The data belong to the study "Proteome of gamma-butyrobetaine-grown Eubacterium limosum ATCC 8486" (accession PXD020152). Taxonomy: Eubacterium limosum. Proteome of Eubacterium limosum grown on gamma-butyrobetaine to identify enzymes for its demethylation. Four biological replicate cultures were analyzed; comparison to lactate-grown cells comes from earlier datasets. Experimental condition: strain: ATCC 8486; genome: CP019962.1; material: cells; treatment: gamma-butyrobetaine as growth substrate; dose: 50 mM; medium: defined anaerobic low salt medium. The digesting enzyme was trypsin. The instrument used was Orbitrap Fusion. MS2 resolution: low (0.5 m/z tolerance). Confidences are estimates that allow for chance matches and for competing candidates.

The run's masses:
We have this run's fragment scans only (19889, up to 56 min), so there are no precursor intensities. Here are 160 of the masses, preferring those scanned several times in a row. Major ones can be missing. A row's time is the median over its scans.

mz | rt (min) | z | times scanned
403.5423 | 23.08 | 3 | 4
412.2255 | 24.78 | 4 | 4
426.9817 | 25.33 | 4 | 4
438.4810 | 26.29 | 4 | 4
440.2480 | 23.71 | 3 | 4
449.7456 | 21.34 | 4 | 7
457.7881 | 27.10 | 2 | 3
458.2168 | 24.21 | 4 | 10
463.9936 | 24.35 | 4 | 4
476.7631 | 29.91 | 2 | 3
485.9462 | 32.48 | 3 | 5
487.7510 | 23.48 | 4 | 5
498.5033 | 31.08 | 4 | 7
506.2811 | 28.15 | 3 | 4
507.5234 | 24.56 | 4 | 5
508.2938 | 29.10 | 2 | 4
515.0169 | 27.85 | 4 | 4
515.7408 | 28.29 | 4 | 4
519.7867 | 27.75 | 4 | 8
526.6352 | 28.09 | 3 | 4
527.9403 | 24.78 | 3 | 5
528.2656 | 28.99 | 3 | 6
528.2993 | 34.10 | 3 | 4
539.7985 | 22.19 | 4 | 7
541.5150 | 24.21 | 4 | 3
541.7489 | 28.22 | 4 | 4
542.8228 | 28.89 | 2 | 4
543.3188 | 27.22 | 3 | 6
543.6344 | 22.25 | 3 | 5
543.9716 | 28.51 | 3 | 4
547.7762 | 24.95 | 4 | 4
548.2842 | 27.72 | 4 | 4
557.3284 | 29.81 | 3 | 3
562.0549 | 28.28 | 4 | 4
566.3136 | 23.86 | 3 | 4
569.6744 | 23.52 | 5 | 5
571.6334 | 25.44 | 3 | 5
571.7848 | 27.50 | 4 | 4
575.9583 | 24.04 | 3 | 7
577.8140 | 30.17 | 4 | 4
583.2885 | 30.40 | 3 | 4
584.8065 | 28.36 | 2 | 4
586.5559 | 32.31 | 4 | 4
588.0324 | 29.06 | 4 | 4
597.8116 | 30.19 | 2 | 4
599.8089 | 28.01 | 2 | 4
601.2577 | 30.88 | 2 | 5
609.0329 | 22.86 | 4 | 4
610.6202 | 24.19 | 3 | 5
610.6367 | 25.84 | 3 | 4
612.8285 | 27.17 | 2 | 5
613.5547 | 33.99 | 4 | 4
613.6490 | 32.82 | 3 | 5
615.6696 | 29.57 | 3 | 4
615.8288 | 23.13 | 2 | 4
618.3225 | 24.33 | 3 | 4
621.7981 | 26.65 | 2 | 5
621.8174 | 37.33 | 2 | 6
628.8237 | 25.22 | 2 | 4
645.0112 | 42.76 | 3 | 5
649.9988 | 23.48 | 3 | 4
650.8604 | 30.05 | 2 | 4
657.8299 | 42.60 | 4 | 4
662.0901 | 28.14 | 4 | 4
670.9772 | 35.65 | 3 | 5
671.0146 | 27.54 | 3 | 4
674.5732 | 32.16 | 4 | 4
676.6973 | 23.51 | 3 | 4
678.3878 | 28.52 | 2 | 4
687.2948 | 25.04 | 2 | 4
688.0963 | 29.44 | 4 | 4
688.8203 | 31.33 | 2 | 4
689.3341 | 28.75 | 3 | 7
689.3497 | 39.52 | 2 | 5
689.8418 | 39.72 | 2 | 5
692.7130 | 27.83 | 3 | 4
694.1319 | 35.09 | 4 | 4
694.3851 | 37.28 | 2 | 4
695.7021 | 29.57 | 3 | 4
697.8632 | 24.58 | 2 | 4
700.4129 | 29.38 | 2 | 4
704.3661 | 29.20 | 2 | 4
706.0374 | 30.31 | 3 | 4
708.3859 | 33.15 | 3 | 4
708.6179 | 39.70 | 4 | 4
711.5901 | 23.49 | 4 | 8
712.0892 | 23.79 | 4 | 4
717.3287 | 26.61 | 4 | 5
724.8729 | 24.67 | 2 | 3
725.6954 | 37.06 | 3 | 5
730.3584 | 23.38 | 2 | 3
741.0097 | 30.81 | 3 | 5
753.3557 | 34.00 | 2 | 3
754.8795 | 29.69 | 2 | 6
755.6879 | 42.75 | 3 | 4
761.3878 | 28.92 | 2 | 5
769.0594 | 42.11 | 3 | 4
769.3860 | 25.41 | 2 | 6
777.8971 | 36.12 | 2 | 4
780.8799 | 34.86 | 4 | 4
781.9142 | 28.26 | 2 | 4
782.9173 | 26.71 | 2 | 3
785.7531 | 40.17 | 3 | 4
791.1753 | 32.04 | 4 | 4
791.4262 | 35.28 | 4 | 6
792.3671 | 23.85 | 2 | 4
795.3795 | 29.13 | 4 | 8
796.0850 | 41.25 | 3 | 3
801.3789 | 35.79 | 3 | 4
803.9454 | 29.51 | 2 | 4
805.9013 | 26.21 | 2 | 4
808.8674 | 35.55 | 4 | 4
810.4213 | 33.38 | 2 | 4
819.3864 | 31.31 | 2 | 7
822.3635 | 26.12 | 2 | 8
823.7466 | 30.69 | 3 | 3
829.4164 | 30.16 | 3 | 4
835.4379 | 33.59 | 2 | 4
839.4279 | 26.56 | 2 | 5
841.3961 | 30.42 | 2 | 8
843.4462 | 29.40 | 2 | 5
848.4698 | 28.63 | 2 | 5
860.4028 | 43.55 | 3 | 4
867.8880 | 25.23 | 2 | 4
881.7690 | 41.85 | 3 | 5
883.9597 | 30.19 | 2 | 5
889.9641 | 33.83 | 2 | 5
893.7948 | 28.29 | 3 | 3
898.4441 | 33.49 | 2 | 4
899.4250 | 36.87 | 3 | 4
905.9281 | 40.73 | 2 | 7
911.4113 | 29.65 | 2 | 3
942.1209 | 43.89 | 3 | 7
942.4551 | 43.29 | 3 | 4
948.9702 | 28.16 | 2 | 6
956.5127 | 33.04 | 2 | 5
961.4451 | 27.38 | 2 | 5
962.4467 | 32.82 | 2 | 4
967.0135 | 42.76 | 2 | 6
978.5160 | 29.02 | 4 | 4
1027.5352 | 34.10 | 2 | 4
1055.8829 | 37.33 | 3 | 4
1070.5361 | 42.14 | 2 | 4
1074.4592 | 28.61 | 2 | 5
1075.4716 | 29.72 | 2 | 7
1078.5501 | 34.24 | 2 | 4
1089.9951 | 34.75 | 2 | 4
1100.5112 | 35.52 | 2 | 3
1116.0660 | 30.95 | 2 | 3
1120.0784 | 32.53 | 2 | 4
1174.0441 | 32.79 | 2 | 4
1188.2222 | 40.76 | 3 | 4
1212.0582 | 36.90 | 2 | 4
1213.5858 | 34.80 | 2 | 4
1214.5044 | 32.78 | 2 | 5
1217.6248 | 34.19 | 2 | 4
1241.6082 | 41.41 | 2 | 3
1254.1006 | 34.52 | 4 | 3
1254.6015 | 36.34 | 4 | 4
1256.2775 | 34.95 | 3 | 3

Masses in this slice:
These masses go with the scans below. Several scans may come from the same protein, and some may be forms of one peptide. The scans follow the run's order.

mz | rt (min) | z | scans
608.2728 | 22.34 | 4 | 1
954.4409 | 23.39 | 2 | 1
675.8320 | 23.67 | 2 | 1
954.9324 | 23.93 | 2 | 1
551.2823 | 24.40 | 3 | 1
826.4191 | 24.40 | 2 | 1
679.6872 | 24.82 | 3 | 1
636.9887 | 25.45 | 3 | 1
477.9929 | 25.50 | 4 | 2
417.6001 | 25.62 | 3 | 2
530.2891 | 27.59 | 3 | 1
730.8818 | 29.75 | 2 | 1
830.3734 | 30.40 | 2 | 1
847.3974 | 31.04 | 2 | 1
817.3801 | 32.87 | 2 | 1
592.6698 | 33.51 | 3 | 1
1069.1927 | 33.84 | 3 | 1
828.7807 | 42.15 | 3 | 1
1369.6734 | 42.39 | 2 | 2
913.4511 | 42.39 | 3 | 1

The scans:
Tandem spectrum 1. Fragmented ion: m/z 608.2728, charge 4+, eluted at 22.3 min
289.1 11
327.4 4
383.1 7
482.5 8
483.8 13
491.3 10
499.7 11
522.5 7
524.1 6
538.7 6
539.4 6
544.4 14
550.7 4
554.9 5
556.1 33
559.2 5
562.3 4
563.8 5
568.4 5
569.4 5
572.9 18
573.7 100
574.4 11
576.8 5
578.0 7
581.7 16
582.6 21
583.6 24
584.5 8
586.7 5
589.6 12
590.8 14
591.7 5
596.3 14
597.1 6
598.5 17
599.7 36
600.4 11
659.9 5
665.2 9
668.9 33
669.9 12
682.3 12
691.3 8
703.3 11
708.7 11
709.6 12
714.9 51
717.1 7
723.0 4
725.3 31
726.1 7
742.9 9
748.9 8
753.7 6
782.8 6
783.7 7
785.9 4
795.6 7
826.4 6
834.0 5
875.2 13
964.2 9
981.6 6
Sequence: WATHGEPSDINSHPHC[Carbamidomethyl]SIDNR (very high, 99%)
Protein: Glutamine--fructose-6-phosphate aminotransferase [isomerizing] (glmS, A0ABT5UNZ4)
Annotated peaks:
- y2, 289.1
- b9²⁺, 491.3
- y8²⁺, 499.7
- y11²⁺, 668.9
- b6, 682.3
- b19³⁺, 714.9
- y12²⁺ or y19³⁺, 725.3
- y13²⁺, 782.8
- y14²⁺, 826.4
- b15²⁺, 834.0
- y15²⁺, 875.2

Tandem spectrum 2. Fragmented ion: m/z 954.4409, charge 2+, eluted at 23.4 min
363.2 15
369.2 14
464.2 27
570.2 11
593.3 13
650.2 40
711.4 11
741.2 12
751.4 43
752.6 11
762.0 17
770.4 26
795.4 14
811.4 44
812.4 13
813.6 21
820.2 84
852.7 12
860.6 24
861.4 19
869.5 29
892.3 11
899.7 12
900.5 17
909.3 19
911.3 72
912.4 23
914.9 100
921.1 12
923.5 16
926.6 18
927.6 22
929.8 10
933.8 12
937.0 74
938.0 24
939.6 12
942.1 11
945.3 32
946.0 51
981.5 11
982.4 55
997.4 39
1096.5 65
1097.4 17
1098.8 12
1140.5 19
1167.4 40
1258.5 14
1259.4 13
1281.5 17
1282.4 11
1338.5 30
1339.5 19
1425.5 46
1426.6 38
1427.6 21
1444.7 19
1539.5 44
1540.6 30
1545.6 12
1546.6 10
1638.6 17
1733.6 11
Sequence: AVVVNSGNANAC[Carbamidomethyl]TGETGMR (very high, 99%)
Protein: Arginine biosynthesis bifunctional protein ArgJ (argJ, A0AAC9W4S9)
Annotated peaks:
- y3, 363.2
- b4, 369.2
- y4, 464.2
- b6, 570.2
- y5, 593.3
- y6, 650.2
- b8, 741.2
- y7, 751.4
- y7+i, 752.6
- y15²⁺, 770.4
- b9-NH3, 795.4
- b9, 812.4
- y16²⁺, 820.2
- y17²⁺, 869.5
- b10-NH3, 909.3
- y8, 911.3
- y8+i, 912.4
- prec-H2O²⁺, 945.3
- y9, 982.4
- b11, 997.4
- y10, 1096.5
- y10+i, 1097.4
- b12-NH3, 1140.5
- y11, 1167.4
- b13, 1258.5
- b13+i, 1259.4
- y12, 1281.5
- y12+i, 1282.4
- y13, 1338.5
- y13+i, 1339.5
- y14, 1425.5
- y14+i, 1426.6
- b15, 1444.7
- y15, 1539.5
- y15+i, 1540.6
- b16, 1545.6
- b16+i, 1546.6
- y16, 1638.6
- b18, 1733.6

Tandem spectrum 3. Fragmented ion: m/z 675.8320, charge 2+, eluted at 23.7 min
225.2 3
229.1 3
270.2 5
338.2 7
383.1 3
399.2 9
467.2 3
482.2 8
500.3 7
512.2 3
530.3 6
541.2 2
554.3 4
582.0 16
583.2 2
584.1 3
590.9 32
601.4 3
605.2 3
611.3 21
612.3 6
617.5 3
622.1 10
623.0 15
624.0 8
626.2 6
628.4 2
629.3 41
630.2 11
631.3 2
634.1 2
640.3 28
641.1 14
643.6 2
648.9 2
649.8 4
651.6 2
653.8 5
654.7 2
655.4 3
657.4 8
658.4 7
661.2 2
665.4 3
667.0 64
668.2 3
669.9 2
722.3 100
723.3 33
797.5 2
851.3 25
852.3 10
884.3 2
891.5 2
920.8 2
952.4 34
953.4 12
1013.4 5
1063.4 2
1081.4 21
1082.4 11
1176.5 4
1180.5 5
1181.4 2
Sequence: VAVETEPASEYR (very high, 99%)
Protein: Glutamine--fructose-6-phosphate aminotransferase [isomerizing] (glmS, A0ABT5UNZ4)
Annotated peaks:
- b3, 270.2
- y2, 338.2
- b4, 399.2
- y3, 467.2
- b5-H2O, 482.2
- b5, 500.3
- y9²⁺, 541.2
- y4, 554.3
- y10-H2O²⁺, 582.0
- y10²⁺, 590.9
- b6-H2O, 611.3
- b6-H2O+i, 612.3
- b6, 629.3
- b6+i, 630.2
- prec-H2O²⁺, 667.0
- y6, 722.3
- y6+i, 723.3
- b8, 797.5
- y7, 851.3
- y7+i, 852.3
- b9, 884.3
- y8, 952.4
- y8+i, 953.4
- b10, 1013.4
- y9-H2O, 1063.4
- y9, 1081.4
- y9+i, 1082.4
- b11, 1176.5
- y10, 1180.5
- y10+i, 1181.4

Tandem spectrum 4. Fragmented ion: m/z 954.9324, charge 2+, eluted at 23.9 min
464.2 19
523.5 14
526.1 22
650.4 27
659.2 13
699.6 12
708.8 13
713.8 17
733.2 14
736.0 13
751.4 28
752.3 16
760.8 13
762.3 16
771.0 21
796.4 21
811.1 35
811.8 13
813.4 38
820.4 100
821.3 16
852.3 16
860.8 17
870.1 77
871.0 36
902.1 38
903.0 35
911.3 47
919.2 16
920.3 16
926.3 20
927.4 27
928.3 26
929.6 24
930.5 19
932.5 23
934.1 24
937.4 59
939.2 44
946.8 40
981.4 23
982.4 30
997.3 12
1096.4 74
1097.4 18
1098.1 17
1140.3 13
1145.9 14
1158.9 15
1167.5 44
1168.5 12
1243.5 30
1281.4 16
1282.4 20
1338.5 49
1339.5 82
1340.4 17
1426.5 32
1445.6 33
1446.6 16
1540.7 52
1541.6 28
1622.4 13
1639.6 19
Compared with scan 2, the neutral mass is about 0.98 Da heavier. Shared peaks include scan 2's y4, y6, y7, y8, y9, y10, y11 and y16²⁺.
Sequence: AVVVNSGN[Deamidated]ANAC[Carbamidomethyl]TGETGMR (moderate, 80%); or AVVVN[Deamidated]SGNANAC[Carbamidomethyl]TGETGMR (very low, 10%)
The site of the modification is ambiguous.
Protein: Arginine biosynthesis bifunctional protein ArgJ (argJ, A0AAC9W4S9)
Annotated peaks (first sequence):
- y4, 464.2
- y6, 650.4
- y14²⁺, 713.8
- y7, 751.4
- y7+i, 752.3
- y15²⁺, 771.0
- b9-NH3, 796.4
- b9, 813.4
- y16²⁺, 820.4
- y17²⁺, 870.1
- y8, 911.3
- b10, 927.4
- b11-NH3, 981.4
- y9, 982.4
- y10, 1096.4
- y10+i, 1097.4
- y11, 1167.5
- y11+i, 1168.5
- y12, 1282.4
- y13, 1339.5
- y13+i, 1340.4
- y14, 1426.5
- b15, 1445.6
- b15+i, 1446.6
- y15, 1540.7
- y15+i, 1541.6
- y16, 1639.6

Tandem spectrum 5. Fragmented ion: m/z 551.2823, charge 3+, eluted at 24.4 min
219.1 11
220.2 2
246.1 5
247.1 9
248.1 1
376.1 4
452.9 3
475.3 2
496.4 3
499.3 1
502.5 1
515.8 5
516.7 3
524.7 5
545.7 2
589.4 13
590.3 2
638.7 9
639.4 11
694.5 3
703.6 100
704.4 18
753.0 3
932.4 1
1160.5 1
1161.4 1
Sequence: FVEVSVSGAATDKDAR (very high, 99%)
Protein: Arginine biosynthesis bifunctional protein ArgJ (argJ, A0AAC9W4S9)
Annotated peaks:
- a2, 219.1
- y2, 246.1
- b2, 247.1
- b3, 376.1
- y9²⁺, 452.9
- b4, 475.3
- y10²⁺, 496.4
- b11-H2O²⁺, 515.8
- b11²⁺, 524.7
- y11²⁺, 545.7
- y12²⁺, 589.4
- y13²⁺, 638.7
- y14-H2O²⁺, 694.5
- y14²⁺, 703.6
- y15²⁺, 753.0

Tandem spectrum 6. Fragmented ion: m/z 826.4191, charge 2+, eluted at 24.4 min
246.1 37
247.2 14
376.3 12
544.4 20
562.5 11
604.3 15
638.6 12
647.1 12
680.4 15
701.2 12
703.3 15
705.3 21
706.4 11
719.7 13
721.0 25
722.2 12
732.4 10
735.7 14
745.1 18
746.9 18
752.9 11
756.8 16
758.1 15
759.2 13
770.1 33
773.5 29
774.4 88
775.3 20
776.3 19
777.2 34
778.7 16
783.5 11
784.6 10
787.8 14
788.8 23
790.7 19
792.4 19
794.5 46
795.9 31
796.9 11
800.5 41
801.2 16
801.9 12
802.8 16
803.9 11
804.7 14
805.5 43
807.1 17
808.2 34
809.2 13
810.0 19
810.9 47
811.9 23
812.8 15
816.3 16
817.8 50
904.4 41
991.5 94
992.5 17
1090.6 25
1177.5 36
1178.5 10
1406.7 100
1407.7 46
Same neutral mass as scan 5, at another charge and at about the same time. The peaks in common include that scan's b2, b3, y2, y14²⁺ and y15²⁺.
Sequence: FVEVSVSGAATDKDAR (very high, 99%)
Protein: Arginine biosynthesis bifunctional protein ArgJ (argJ, A0AAC9W4S9)
Annotated peaks:
- y2, 246.1
- b2, 247.2
- b3, 376.3
- y5, 604.3
- y14²⁺, 703.3
- y6, 705.3
- y6+i, 706.4
- y15²⁺, 752.9
- b8, 805.5
- prec-H2O²⁺, 817.8
- y9, 904.4
- y10, 991.5
- y10+i, 992.5
- y11, 1090.6
- y12, 1177.5
- y12+i, 1178.5
- b14, 1406.7
- b14+i, 1407.7

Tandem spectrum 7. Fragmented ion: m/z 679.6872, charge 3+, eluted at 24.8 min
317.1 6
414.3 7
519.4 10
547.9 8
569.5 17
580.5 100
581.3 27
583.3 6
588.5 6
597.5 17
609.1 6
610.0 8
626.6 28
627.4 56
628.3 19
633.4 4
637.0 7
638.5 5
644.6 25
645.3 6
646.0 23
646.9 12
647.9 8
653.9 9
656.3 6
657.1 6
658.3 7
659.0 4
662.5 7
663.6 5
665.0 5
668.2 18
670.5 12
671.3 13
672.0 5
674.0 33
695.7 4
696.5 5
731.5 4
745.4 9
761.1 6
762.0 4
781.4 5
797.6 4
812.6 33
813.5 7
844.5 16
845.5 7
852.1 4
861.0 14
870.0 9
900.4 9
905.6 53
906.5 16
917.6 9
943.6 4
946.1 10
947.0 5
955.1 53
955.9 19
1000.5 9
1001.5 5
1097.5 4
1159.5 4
Sequence: KVADYAHDHGVVVEAELGK (very high, 99%)
Protein: Fructose-bisphosphate aldolase (B2M23_09815, A0AAC9W332)
Annotated peaks:
- y3, 317.1
- b4, 414.3
- b9²⁺, 519.4
- b10²⁺, 547.9
- y11²⁺, 569.5
- y16³⁺, 580.5
- b11²⁺, 597.5
- prec-H2O³⁺, 674.0
- b13²⁺, 696.5
- y7, 745.4
- b14²⁺, 761.1
- y15²⁺, 812.6
- y8, 844.5
- y8+i, 845.5
- b16²⁺ or y16-H2O²⁺, 861.0
- y16²⁺, 870.0
- b8, 900.4
- y17²⁺, 905.6
- b17²⁺, 917.6
- y9, 943.6
- b18²⁺ or y18-H2O²⁺, 946.1
- y18²⁺, 955.1
- y10, 1000.5
- y10+i, 1001.5

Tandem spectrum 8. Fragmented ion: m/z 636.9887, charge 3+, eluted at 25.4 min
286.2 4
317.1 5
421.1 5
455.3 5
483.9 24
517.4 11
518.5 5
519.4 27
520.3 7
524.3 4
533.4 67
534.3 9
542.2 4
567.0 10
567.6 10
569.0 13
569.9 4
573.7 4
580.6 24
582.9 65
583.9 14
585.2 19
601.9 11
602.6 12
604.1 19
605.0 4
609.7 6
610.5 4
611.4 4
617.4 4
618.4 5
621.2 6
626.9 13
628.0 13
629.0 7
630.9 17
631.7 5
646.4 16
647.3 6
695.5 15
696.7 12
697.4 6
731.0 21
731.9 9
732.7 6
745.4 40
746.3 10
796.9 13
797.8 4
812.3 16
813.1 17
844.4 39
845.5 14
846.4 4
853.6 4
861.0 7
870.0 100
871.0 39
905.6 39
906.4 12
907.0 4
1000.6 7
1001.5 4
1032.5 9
Compared with scan 7, the neutral mass is about 128.10 Da lighter. Shared peaks include that scan's y3, y7, y8, y10, y15²⁺, y16²⁺, y16³⁺ and y17²⁺. Shifted by that mass, divided by the ion's charge: that scan's b4 to 286.2 (b3 here), b9²⁺ to 455.3 (b8²⁺ here), b10²⁺ to 483.9 (b9²⁺ here), b11²⁺ to 533.4 (b10²⁺ here), b17²⁺ to 853.6 (b16²⁺ here).
Sequence: VADYAHDHGVVVEAELGK (very high, 99%)
Protein: Fructose-bisphosphate aldolase (B2M23_09815, A0AAC9W332)
Annotated peaks:
- b3, 286.2
- y3, 317.1
- b8²⁺, 455.3
- b9²⁺, 483.9
- y5, 517.4
- y5+i, 518.5
- b10²⁺, 533.4
- y16³⁺, 580.6
- b11²⁺, 582.9
- y17³⁺, 604.1
- y12²⁺, 626.9
- y6, 646.4
- y6+i, 647.3
- y13²⁺, 695.5
- y14²⁺, 731.0
- y7, 745.4
- y7+i, 746.3
- b15²⁺, 796.9
- y15²⁺, 812.3
- y8, 844.4
- y8+i, 845.5
- b16²⁺, 853.6
- y16²⁺, 870.0
- y17²⁺, 905.6
- y10, 1000.6
- y10+i, 1001.5

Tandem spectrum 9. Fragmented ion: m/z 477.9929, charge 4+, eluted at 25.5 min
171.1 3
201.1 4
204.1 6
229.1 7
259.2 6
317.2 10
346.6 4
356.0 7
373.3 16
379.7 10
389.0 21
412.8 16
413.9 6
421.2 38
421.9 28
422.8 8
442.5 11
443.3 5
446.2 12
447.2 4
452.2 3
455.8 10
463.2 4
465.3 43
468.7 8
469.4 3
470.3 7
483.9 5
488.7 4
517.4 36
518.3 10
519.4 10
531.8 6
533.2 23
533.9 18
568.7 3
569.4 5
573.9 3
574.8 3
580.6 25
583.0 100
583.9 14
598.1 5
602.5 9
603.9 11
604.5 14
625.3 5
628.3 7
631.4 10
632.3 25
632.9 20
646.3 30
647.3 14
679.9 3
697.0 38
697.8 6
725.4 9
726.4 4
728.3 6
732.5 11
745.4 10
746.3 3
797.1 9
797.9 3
Same neutral mass as scan 8, at another charge and at about the same time. Shared peaks include that scan's b10²⁺, b11²⁺, b15²⁺, y3, y5, y6, y7 and y16³⁺.
Sequence: VADYAHDHGVVVEAELGK (very high, 99%)
Protein: Fructose-bisphosphate aldolase (B2M23_09815, A0AAC9W332)
Annotated peaks:
- b2, 171.1
- y2, 204.1
- y3, 317.2
- y7²⁺, 373.3
- b11³⁺, 389.0
- y4, 446.2
- y4+i, 447.2
- b13³⁺, 465.3
- b9²⁺, 483.9
- y5, 517.4
- y5+i, 518.3
- b10²⁺, 533.2
- y16³⁺, 580.6
- b11²⁺, 583.0
- y6-H2O, 628.3
- b12²⁺, 632.3
- y6, 646.3
- y6+i, 647.3
- b13²⁺, 697.0
- b14²⁺, 732.5
- y7, 745.4
- y7+i, 746.3
- b15²⁺, 797.1

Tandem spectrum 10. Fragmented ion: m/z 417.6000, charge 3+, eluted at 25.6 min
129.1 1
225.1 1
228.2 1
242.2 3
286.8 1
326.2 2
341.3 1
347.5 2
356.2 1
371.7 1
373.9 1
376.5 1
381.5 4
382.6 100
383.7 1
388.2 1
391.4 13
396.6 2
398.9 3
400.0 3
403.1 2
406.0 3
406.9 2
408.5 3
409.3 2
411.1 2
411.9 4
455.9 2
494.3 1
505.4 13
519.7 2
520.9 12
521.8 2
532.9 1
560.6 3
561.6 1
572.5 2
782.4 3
Sequence: LQVKPLPQLSK (very high, 98%)
Protein: DUF2232 domain-containing protein (B2M23_03065, A0AAC9QS03)
Annotated peaks:
- b2, 242.2
- y7²⁺, 391.4
- prec-H2O³⁺, 411.9
- y8²⁺, 455.9
- y9²⁺, 505.4
- y10-H2O²⁺, 560.6
- y7, 782.4

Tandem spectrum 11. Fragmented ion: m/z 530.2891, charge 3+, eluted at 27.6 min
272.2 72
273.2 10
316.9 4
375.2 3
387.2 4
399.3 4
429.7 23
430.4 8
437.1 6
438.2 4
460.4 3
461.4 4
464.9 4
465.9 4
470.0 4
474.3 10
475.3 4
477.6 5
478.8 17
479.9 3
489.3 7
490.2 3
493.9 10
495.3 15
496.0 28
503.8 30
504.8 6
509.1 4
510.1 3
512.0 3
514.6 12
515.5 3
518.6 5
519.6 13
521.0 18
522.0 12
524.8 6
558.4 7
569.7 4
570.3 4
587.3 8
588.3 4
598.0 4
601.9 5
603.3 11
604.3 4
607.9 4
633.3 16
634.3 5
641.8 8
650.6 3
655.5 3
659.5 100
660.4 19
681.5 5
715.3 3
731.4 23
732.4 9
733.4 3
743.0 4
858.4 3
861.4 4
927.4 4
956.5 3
Sequence: KVFVEQPQVFDPR (very high, 99%)
Protein: Fructose-bisphosphate aldolase (B2M23_09815, A0AAC9W332)
Annotated peaks:
- y2, 272.2
- b3, 375.2
- y3, 387.2
- y7²⁺, 429.7
- b4, 474.3
- b4+i, 475.3
- b8²⁺, 478.8
- y8²⁺, 493.9
- y9²⁺, 558.4
- b10²⁺, 601.9
- b5, 603.3
- b5+i, 604.3
- y10²⁺, 607.9
- y5, 633.3
- y5+i, 634.3
- b11²⁺, 659.5
- b6, 731.4
- b6+i, 732.4
- y7, 858.4
- b8, 956.5

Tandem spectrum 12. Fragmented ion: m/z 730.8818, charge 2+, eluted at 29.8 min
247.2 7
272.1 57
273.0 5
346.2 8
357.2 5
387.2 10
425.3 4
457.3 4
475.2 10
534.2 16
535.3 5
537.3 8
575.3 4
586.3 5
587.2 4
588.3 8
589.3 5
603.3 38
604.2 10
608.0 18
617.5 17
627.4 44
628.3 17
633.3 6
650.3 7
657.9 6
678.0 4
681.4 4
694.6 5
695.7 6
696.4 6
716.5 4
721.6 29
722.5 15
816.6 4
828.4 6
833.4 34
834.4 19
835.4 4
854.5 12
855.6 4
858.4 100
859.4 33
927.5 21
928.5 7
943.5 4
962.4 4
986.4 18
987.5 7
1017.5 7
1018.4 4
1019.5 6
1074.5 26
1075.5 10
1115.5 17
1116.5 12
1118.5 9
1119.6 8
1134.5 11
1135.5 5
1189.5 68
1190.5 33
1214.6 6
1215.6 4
Compared with scan 11, the neutral mass is about 128.10 Da lighter. Shared peaks include that scan's y2, y3, y5, y7 and y10²⁺. Shifted by that mass: that scan's b3 to 247.2 (b2 here), b4 to 346.2 (b3 here), b5 to 475.2 (b4 here), b6 to 603.3 (b5 here), b8 to 828.4 (b7 here).
Sequence: VFVEQPQVFDPR (very high, 99%)
Protein: Fructose-bisphosphate aldolase (B2M23_09815, A0AAC9W332)
Annotated peaks:
- b2, 247.2
- y2, 272.1
- b3, 346.2
- y3, 387.2
- b4-H2O, 457.3
- b4, 475.2
- y4, 534.2
- y4+i, 535.3
- a5, 575.3
- b5-NH3, 586.3
- b5, 603.3
- b5+i, 604.2
- y10²⁺, 608.0
- y5, 633.3
- y11²⁺, 681.4
- b7, 828.4
- y7, 858.4
- y7+i, 859.4
- b8, 927.5
- b8+i, 928.5
- y8, 986.4
- y8+i, 987.5
- b9, 1074.5
- b9+i, 1075.5
- y9, 1115.5
- y9+i, 1116.5
- b10, 1189.5
- b10+i, 1190.5
- y10, 1214.6
- y10+i, 1215.6

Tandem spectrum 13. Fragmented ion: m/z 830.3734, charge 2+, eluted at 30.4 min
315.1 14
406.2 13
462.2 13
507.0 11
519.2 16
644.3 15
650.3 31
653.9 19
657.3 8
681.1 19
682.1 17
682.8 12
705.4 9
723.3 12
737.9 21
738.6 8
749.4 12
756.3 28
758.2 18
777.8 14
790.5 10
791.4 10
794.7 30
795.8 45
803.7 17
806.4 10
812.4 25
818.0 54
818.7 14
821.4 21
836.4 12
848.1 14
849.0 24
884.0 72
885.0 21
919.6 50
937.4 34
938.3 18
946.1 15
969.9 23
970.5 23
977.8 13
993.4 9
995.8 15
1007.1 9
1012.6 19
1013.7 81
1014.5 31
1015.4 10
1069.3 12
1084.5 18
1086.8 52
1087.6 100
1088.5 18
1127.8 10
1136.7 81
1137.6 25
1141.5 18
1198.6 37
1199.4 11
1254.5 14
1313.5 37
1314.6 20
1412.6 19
Sequence: SC[Carbamidomethyl]VDGGFTSVMIDGSK (very high, 99%)
Protein: Fructose-bisphosphate aldolase (B2M23_09815, A0AAC9W332)
Annotated peaks:
- y4, 406.2
- b4, 462.2
- b5 or y5, 519.2
- y6, 650.3
- y13²⁺, 657.3
- b7-H2O, 705.4
- b7, 723.3
- y7, 749.4
- b8-H2O, 806.4
- prec-H2O²⁺, 821.4
- y8, 836.4
- y9, 937.4
- y9+i, 938.3
- y10, 1084.5
- b11 or y11, 1141.5
- y12, 1198.6
- y12+i, 1199.4
- b12, 1254.5
- y13, 1313.5
- y13+i, 1314.6
- y14, 1412.6

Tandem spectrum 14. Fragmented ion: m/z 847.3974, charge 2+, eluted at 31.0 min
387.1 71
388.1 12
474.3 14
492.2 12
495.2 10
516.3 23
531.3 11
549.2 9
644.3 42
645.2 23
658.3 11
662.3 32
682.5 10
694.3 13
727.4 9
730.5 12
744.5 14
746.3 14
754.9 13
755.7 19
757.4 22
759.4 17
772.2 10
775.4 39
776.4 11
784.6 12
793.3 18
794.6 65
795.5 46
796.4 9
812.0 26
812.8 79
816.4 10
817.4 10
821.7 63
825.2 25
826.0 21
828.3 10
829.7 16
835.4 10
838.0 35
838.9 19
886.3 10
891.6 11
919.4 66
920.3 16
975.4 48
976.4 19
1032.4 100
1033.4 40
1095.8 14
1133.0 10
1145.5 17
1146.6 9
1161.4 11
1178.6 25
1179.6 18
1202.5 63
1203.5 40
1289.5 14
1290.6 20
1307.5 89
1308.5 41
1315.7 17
Sequence: GSYALGILC[Carbamidomethyl]NEEPDR (very high, 99%)
Protein: Glutamine--fructose-6-phosphate aminotransferase [isomerizing] (glmS, A0ABT5UNZ4)
Annotated peaks:
- y3, 387.1
- y3+i, 388.1
- b5, 492.2
- y4, 516.3
- b6-H2O, 531.3
- b6, 549.2
- b7-H2O, 644.3
- y5, 645.2
- y11²⁺, 658.3
- b7, 662.3
- b8-H2O, 757.4
- y6, 759.4
- b8, 775.4
- b8+i, 776.4
- prec-H2O²⁺, 838.0
- y7, 919.4
- y7+i, 920.3
- y8, 1032.4
- y8+i, 1033.4
- y9, 1145.5
- y9+i, 1146.6
- b11-NH3, 1161.4
- b11, 1178.6
- b11+i, 1179.6
- y10, 1202.5
- y10+i, 1203.5
- b12-H2O, 1289.5
- b12-NH3, 1290.6
- b12, 1307.5
- b12+i, 1308.5
- y11, 1315.7

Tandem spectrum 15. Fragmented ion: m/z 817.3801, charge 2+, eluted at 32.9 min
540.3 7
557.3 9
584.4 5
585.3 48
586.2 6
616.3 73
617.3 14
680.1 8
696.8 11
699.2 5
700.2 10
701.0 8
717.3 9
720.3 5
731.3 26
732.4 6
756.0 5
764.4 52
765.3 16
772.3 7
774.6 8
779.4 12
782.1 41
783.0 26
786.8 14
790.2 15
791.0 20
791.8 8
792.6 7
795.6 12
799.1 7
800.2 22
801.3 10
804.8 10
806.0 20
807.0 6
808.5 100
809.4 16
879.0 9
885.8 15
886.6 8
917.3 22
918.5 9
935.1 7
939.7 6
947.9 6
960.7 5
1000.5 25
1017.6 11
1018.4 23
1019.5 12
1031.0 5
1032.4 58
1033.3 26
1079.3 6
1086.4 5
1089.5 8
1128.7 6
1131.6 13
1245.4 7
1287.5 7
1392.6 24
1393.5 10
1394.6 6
Sequence: QIFNVDWDPGDAEK (very high, 99%)
Protein: Glutamine--fructose-6-phosphate aminotransferase [isomerizing] (glmS, A0ABT5UNZ4)
Annotated peaks:
- b5-H2O, 584.4
- b5-NH3, 585.3
- b5-NH3+i, 586.2
- y6, 616.3
- y6+i, 617.3
- y12²⁺, 696.8
- b6-H2O, 699.2
- b6-NH3, 700.2
- b6, 717.3
- y7, 731.3
- y7+i, 732.4
- prec-H2O²⁺, 808.5
- y8, 917.3
- y8+i, 918.5
- b8-H2O, 1000.5
- b8, 1018.4
- b8+i, 1019.5
- y9, 1032.4
- y9+i, 1033.3
- y10, 1131.6
- y11, 1245.4
- b11, 1287.5
- y12, 1392.6
- y12+i, 1393.5

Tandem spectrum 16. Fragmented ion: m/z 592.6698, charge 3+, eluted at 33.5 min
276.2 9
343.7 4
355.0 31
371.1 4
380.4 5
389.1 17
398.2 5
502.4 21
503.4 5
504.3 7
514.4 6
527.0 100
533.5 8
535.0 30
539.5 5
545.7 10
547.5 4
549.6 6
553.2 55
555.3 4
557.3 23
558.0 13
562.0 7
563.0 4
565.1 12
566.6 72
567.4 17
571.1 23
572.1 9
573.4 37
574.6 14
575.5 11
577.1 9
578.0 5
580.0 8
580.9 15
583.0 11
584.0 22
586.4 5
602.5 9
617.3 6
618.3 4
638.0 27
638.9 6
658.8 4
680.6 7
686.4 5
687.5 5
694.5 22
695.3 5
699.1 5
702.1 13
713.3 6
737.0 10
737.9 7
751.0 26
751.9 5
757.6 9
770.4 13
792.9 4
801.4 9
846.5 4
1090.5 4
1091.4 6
Sequence: KVYLLDNDEIAILTR (very high, 99%)
Protein: Glutamine--fructose-6-phosphate aminotransferase [isomerizing] (glmS, A0ABT5UNZ4)
Annotated peaks:
- y2, 276.2
- y6²⁺, 343.7
- y3, 389.1
- y4, 502.4
- y4+i, 503.4
- b4, 504.3
- b9²⁺, 545.7
- y5-H2O, 555.3
- y5, 573.4
- y5+i, 574.6
- b10²⁺, 602.5
- b5, 617.3
- b11²⁺, 638.0
- y6, 686.4
- b12²⁺, 694.5
- b13²⁺, 751.0
- b14²⁺, 801.4
- b7, 846.5
- b9, 1090.5

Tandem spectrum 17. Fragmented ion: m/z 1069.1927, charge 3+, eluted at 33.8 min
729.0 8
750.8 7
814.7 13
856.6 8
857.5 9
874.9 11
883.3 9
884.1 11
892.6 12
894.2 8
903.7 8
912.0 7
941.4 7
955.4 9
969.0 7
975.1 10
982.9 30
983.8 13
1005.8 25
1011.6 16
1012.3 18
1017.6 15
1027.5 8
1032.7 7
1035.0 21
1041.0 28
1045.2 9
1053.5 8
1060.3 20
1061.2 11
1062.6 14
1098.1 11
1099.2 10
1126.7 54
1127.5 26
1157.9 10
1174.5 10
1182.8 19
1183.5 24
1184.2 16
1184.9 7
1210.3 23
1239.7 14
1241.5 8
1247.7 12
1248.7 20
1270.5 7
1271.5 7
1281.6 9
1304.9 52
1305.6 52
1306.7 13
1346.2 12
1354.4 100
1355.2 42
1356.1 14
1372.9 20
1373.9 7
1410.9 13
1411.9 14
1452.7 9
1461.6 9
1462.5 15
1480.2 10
Sequence: GVQTLVNELGDDAQHGDDAAHGIITTDLTTK (very high, 99%)
Protein: Arginine biosynthesis bifunctional protein ArgJ (argJ, A0AAC9W4S9)
Annotated peaks:
- y8, 892.6
- y9, 1005.8
- b10, 1011.6
- y10, 1062.6
- y21²⁺, 1098.1
- b11 or y22²⁺, 1126.7
- b23²⁺, 1157.9
- y23²⁺, 1183.5
- b12, 1241.5
- y24²⁺, 1247.7
- y12, 1270.5
- y12+i, 1271.5
- y25²⁺, 1304.9
- y26²⁺, 1354.4
- b27²⁺, 1372.9
- y27²⁺, 1410.9
- y28²⁺, 1461.6

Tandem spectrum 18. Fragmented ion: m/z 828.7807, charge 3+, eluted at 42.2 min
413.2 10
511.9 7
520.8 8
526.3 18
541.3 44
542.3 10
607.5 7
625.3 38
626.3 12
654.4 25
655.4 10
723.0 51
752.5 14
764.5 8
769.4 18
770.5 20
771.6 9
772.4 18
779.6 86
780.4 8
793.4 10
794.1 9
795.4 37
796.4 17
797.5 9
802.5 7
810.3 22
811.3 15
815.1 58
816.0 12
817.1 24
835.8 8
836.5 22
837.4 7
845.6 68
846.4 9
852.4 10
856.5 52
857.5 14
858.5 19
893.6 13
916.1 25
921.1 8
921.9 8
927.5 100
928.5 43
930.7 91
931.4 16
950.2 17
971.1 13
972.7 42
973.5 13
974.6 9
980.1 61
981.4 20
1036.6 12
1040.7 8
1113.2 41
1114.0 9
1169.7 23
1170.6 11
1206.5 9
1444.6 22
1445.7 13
Sequence: DSPLIVGLGEGENYIASDIPAILK (very high, 99%)
Protein: Glutamine--fructose-6-phosphate aminotransferase [isomerizing] (glmS, A0ABT5UNZ4)
Annotated peaks:
- b4, 413.2
- y10-H2O²⁺, 511.9
- y10²⁺, 520.8
- b5, 526.3
- y5, 541.3
- y5+i, 542.3
- b6, 625.3
- b6+i, 626.3
- y6, 654.4
- y6+i, 655.4
- b14²⁺, 723.0
- y14²⁺, 752.5
- y7, 769.4
- b15-H2O²⁺, 770.5
- b15²⁺, 779.6
- b8, 795.4
- b8+i, 796.4
- b16²⁺, 815.1
- y15²⁺, 817.1
- y16-H2O²⁺, 836.5
- y16²⁺, 845.6
- b9, 852.4
- y8, 856.5
- y8+i, 857.5
- b17²⁺, 858.5
- b18²⁺, 916.1
- y9, 927.5
- y9+i, 928.5
- y18²⁺, 930.7
- y19-H2O²⁺, 971.1
- b19²⁺, 972.7
- y19²⁺, 980.1
- y20²⁺, 1036.6
- y10, 1040.7
- b22²⁺, 1113.2
- b23²⁺, 1169.7
- b14, 1444.6
- b14+i, 1445.7

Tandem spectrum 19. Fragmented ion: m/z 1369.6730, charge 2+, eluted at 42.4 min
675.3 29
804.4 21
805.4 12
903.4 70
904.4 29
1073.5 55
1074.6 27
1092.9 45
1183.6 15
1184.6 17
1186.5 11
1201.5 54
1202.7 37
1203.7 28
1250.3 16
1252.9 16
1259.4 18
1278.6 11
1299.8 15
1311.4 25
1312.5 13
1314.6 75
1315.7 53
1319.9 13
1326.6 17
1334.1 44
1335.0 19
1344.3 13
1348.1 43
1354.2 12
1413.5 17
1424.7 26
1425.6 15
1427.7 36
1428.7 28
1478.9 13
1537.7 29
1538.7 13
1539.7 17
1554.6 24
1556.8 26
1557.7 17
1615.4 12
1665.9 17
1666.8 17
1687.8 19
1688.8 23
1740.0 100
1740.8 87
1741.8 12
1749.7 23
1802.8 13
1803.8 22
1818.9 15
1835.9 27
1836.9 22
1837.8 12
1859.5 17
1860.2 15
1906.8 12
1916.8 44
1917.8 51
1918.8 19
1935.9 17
Sequence: YAVGAFNVNDMEIIQGIVEAAQEEK (very high, 99%)
Protein: Fructose-bisphosphate aldolase (B2M23_09815, A0AAC9W332)
Annotated peaks:
- y6, 675.3
- b8-H2O or y7, 804.4
- y8, 903.4
- y8+i, 904.4
- y10, 1073.5
- y10+i, 1074.6
- y11-H2O, 1183.6
- y11-NH3, 1184.6
- y11, 1201.5
- b12, 1311.4
- b12+i, 1312.5
- y12, 1314.6
- y12+i, 1315.7
- b13, 1424.7
- b13+i, 1425.6
- y13, 1427.7
- y13+i, 1428.7
- b14, 1537.7
- y14, 1556.8
- y14+i, 1557.7
- y15, 1687.8
- y15+i, 1688.8
- y16, 1802.8
- b17, 1835.9
- b17+i, 1836.9
- y17, 1916.8
- y17+i, 1917.8

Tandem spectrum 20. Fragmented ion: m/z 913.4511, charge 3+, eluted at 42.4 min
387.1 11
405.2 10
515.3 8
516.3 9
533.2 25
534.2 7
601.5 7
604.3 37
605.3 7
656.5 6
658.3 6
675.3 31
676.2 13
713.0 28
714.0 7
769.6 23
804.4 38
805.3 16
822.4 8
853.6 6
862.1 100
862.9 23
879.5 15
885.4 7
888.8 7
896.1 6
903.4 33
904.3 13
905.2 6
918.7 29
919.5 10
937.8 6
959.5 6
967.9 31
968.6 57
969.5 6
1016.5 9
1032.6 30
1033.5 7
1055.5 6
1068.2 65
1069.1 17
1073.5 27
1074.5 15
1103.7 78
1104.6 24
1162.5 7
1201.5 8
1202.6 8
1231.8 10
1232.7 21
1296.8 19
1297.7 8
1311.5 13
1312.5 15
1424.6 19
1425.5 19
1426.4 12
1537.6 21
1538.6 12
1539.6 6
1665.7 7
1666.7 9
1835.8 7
The same neutral mass as scan 19, in a different charge state and at about the same time. The peaks in common include scan 19's b12, b13, b14, b17, y6, y8, y10 and y11.
Sequence: YAVGAFNVNDMEIIQGIVEAAQEEK (very high, 99%)
Protein: Fructose-bisphosphate aldolase (B2M23_09815, A0AAC9W332)
Annotated peaks:
- y3-H2O, 387.1
- y3, 405.2
- y4-H2O, 515.3
- y4-NH3, 516.3
- y4, 533.2
- y4+i, 534.2
- y11²⁺, 601.5
- y5, 604.3
- y5+i, 605.3
- b12²⁺, 656.5
- y6, 675.3
- y6+i, 676.2
- b13²⁺, 713.0
- b14²⁺, 769.6
- y7, 804.4
- b8, 822.4
- b16²⁺, 862.1
- y8-H2O, 885.4
- y8, 903.4
- y8+i, 904.3
- b17²⁺, 918.7
- b18²⁺, 967.9
- y9, 1016.5
- b19²⁺, 1032.6
- y10-H2O, 1055.5
- b20²⁺, 1068.2
- y10, 1073.5
- y10+i, 1074.5
- b21²⁺, 1103.7
- y11, 1201.5
- b23²⁺, 1231.8
- b24²⁺, 1296.8
- b12, 1311.5
- b13, 1424.6
- b13+i, 1425.5
- b14, 1537.6
- b14+i, 1538.6
- b15, 1665.7
- b15+i, 1666.7
- b17, 1835.8

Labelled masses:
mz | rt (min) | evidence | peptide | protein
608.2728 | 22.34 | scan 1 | WATHGEPSDINSHPHC[Carbamidomethyl]SIDNR | glmS
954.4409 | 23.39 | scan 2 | AVVVNSGNANAC[Carbamidomethyl]TGETGMR | argJ
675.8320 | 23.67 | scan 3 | VAVETEPASEYR | glmS
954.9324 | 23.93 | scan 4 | AVVVNSGN[Deamidated]ANAC[Carbamidomethyl]TGETGMR (site uncertain) | argJ
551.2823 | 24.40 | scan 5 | FVEVSVSGAATDKDAR | argJ
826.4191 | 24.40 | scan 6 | FVEVSVSGAATDKDAR | argJ
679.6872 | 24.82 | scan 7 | KVADYAHDHGVVVEAELGK | Fructose-bisphosphate aldolase (A0AAC9W332)
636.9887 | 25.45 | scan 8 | VADYAHDHGVVVEAELGK | Fructose-bisphosphate aldolase (A0AAC9W332)
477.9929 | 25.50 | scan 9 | VADYAHDHGVVVEAELGK | Fructose-bisphosphate aldolase (A0AAC9W332)
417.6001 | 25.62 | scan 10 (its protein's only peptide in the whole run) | LQVKPLPQLSK | DUF2232 domain-containing protein (A0AAC9QS03) (rests on one peptide)
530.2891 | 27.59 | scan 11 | KVFVEQPQVFDPR | Fructose-bisphosphate aldolase (A0AAC9W332)
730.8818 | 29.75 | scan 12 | VFVEQPQVFDPR | Fructose-bisphosphate aldolase (A0AAC9W332)
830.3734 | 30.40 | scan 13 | SC[Carbamidomethyl]VDGGFTSVMIDGSK | Fructose-bisphosphate aldolase (A0AAC9W332)
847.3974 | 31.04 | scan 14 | GSYALGILC[Carbamidomethyl]NEEPDR | glmS
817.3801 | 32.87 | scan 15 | QIFNVDWDPGDAEK | glmS
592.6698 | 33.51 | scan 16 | KVYLLDNDEIAILTR | glmS
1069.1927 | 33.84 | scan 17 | GVQTLVNELGDDAQHGDDAAHGIITTDLTTK | argJ
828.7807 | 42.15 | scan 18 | DSPLIVGLGEGENYIASDIPAILK | glmS
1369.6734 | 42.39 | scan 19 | YAVGAFNVNDMEIIQGIVEAAQEEK | Fructose-bisphosphate aldolase (A0AAC9W332)
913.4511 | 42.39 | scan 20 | YAVGAFNVNDMEIIQGIVEAAQEEK | Fructose-bisphosphate aldolase (A0AAC9W332)

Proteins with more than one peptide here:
- Scans 1, 3, 14, 15, 16 and 18: 6 peptides of Glutamine--fructose-6-phosphate aminotransferase [isomerizing] (glmS, A0ABT5UNZ4). These scans cover residues 75-95, 155-169, 176-199, 203-217, 233-246 and 320-331 of its 608 residues.
- Scans 2, 4, 5, 6 and 17: 3 peptides of Arginine biosynthesis bifunctional protein ArgJ (argJ, A0AAC9W4S9). These scans cover residues 71-89, 129-159 and 284-299 of its 410 residues.
- Scans 7, 8, 9, 11, 12, 13, 19 and 20: 6 peptides of Fructose-bisphosphate aldolase (B2M23_09815, A0AAC9W332). These scans cover residues 18-42, 92-107, 119-137 and 269-281 of its 309 residues.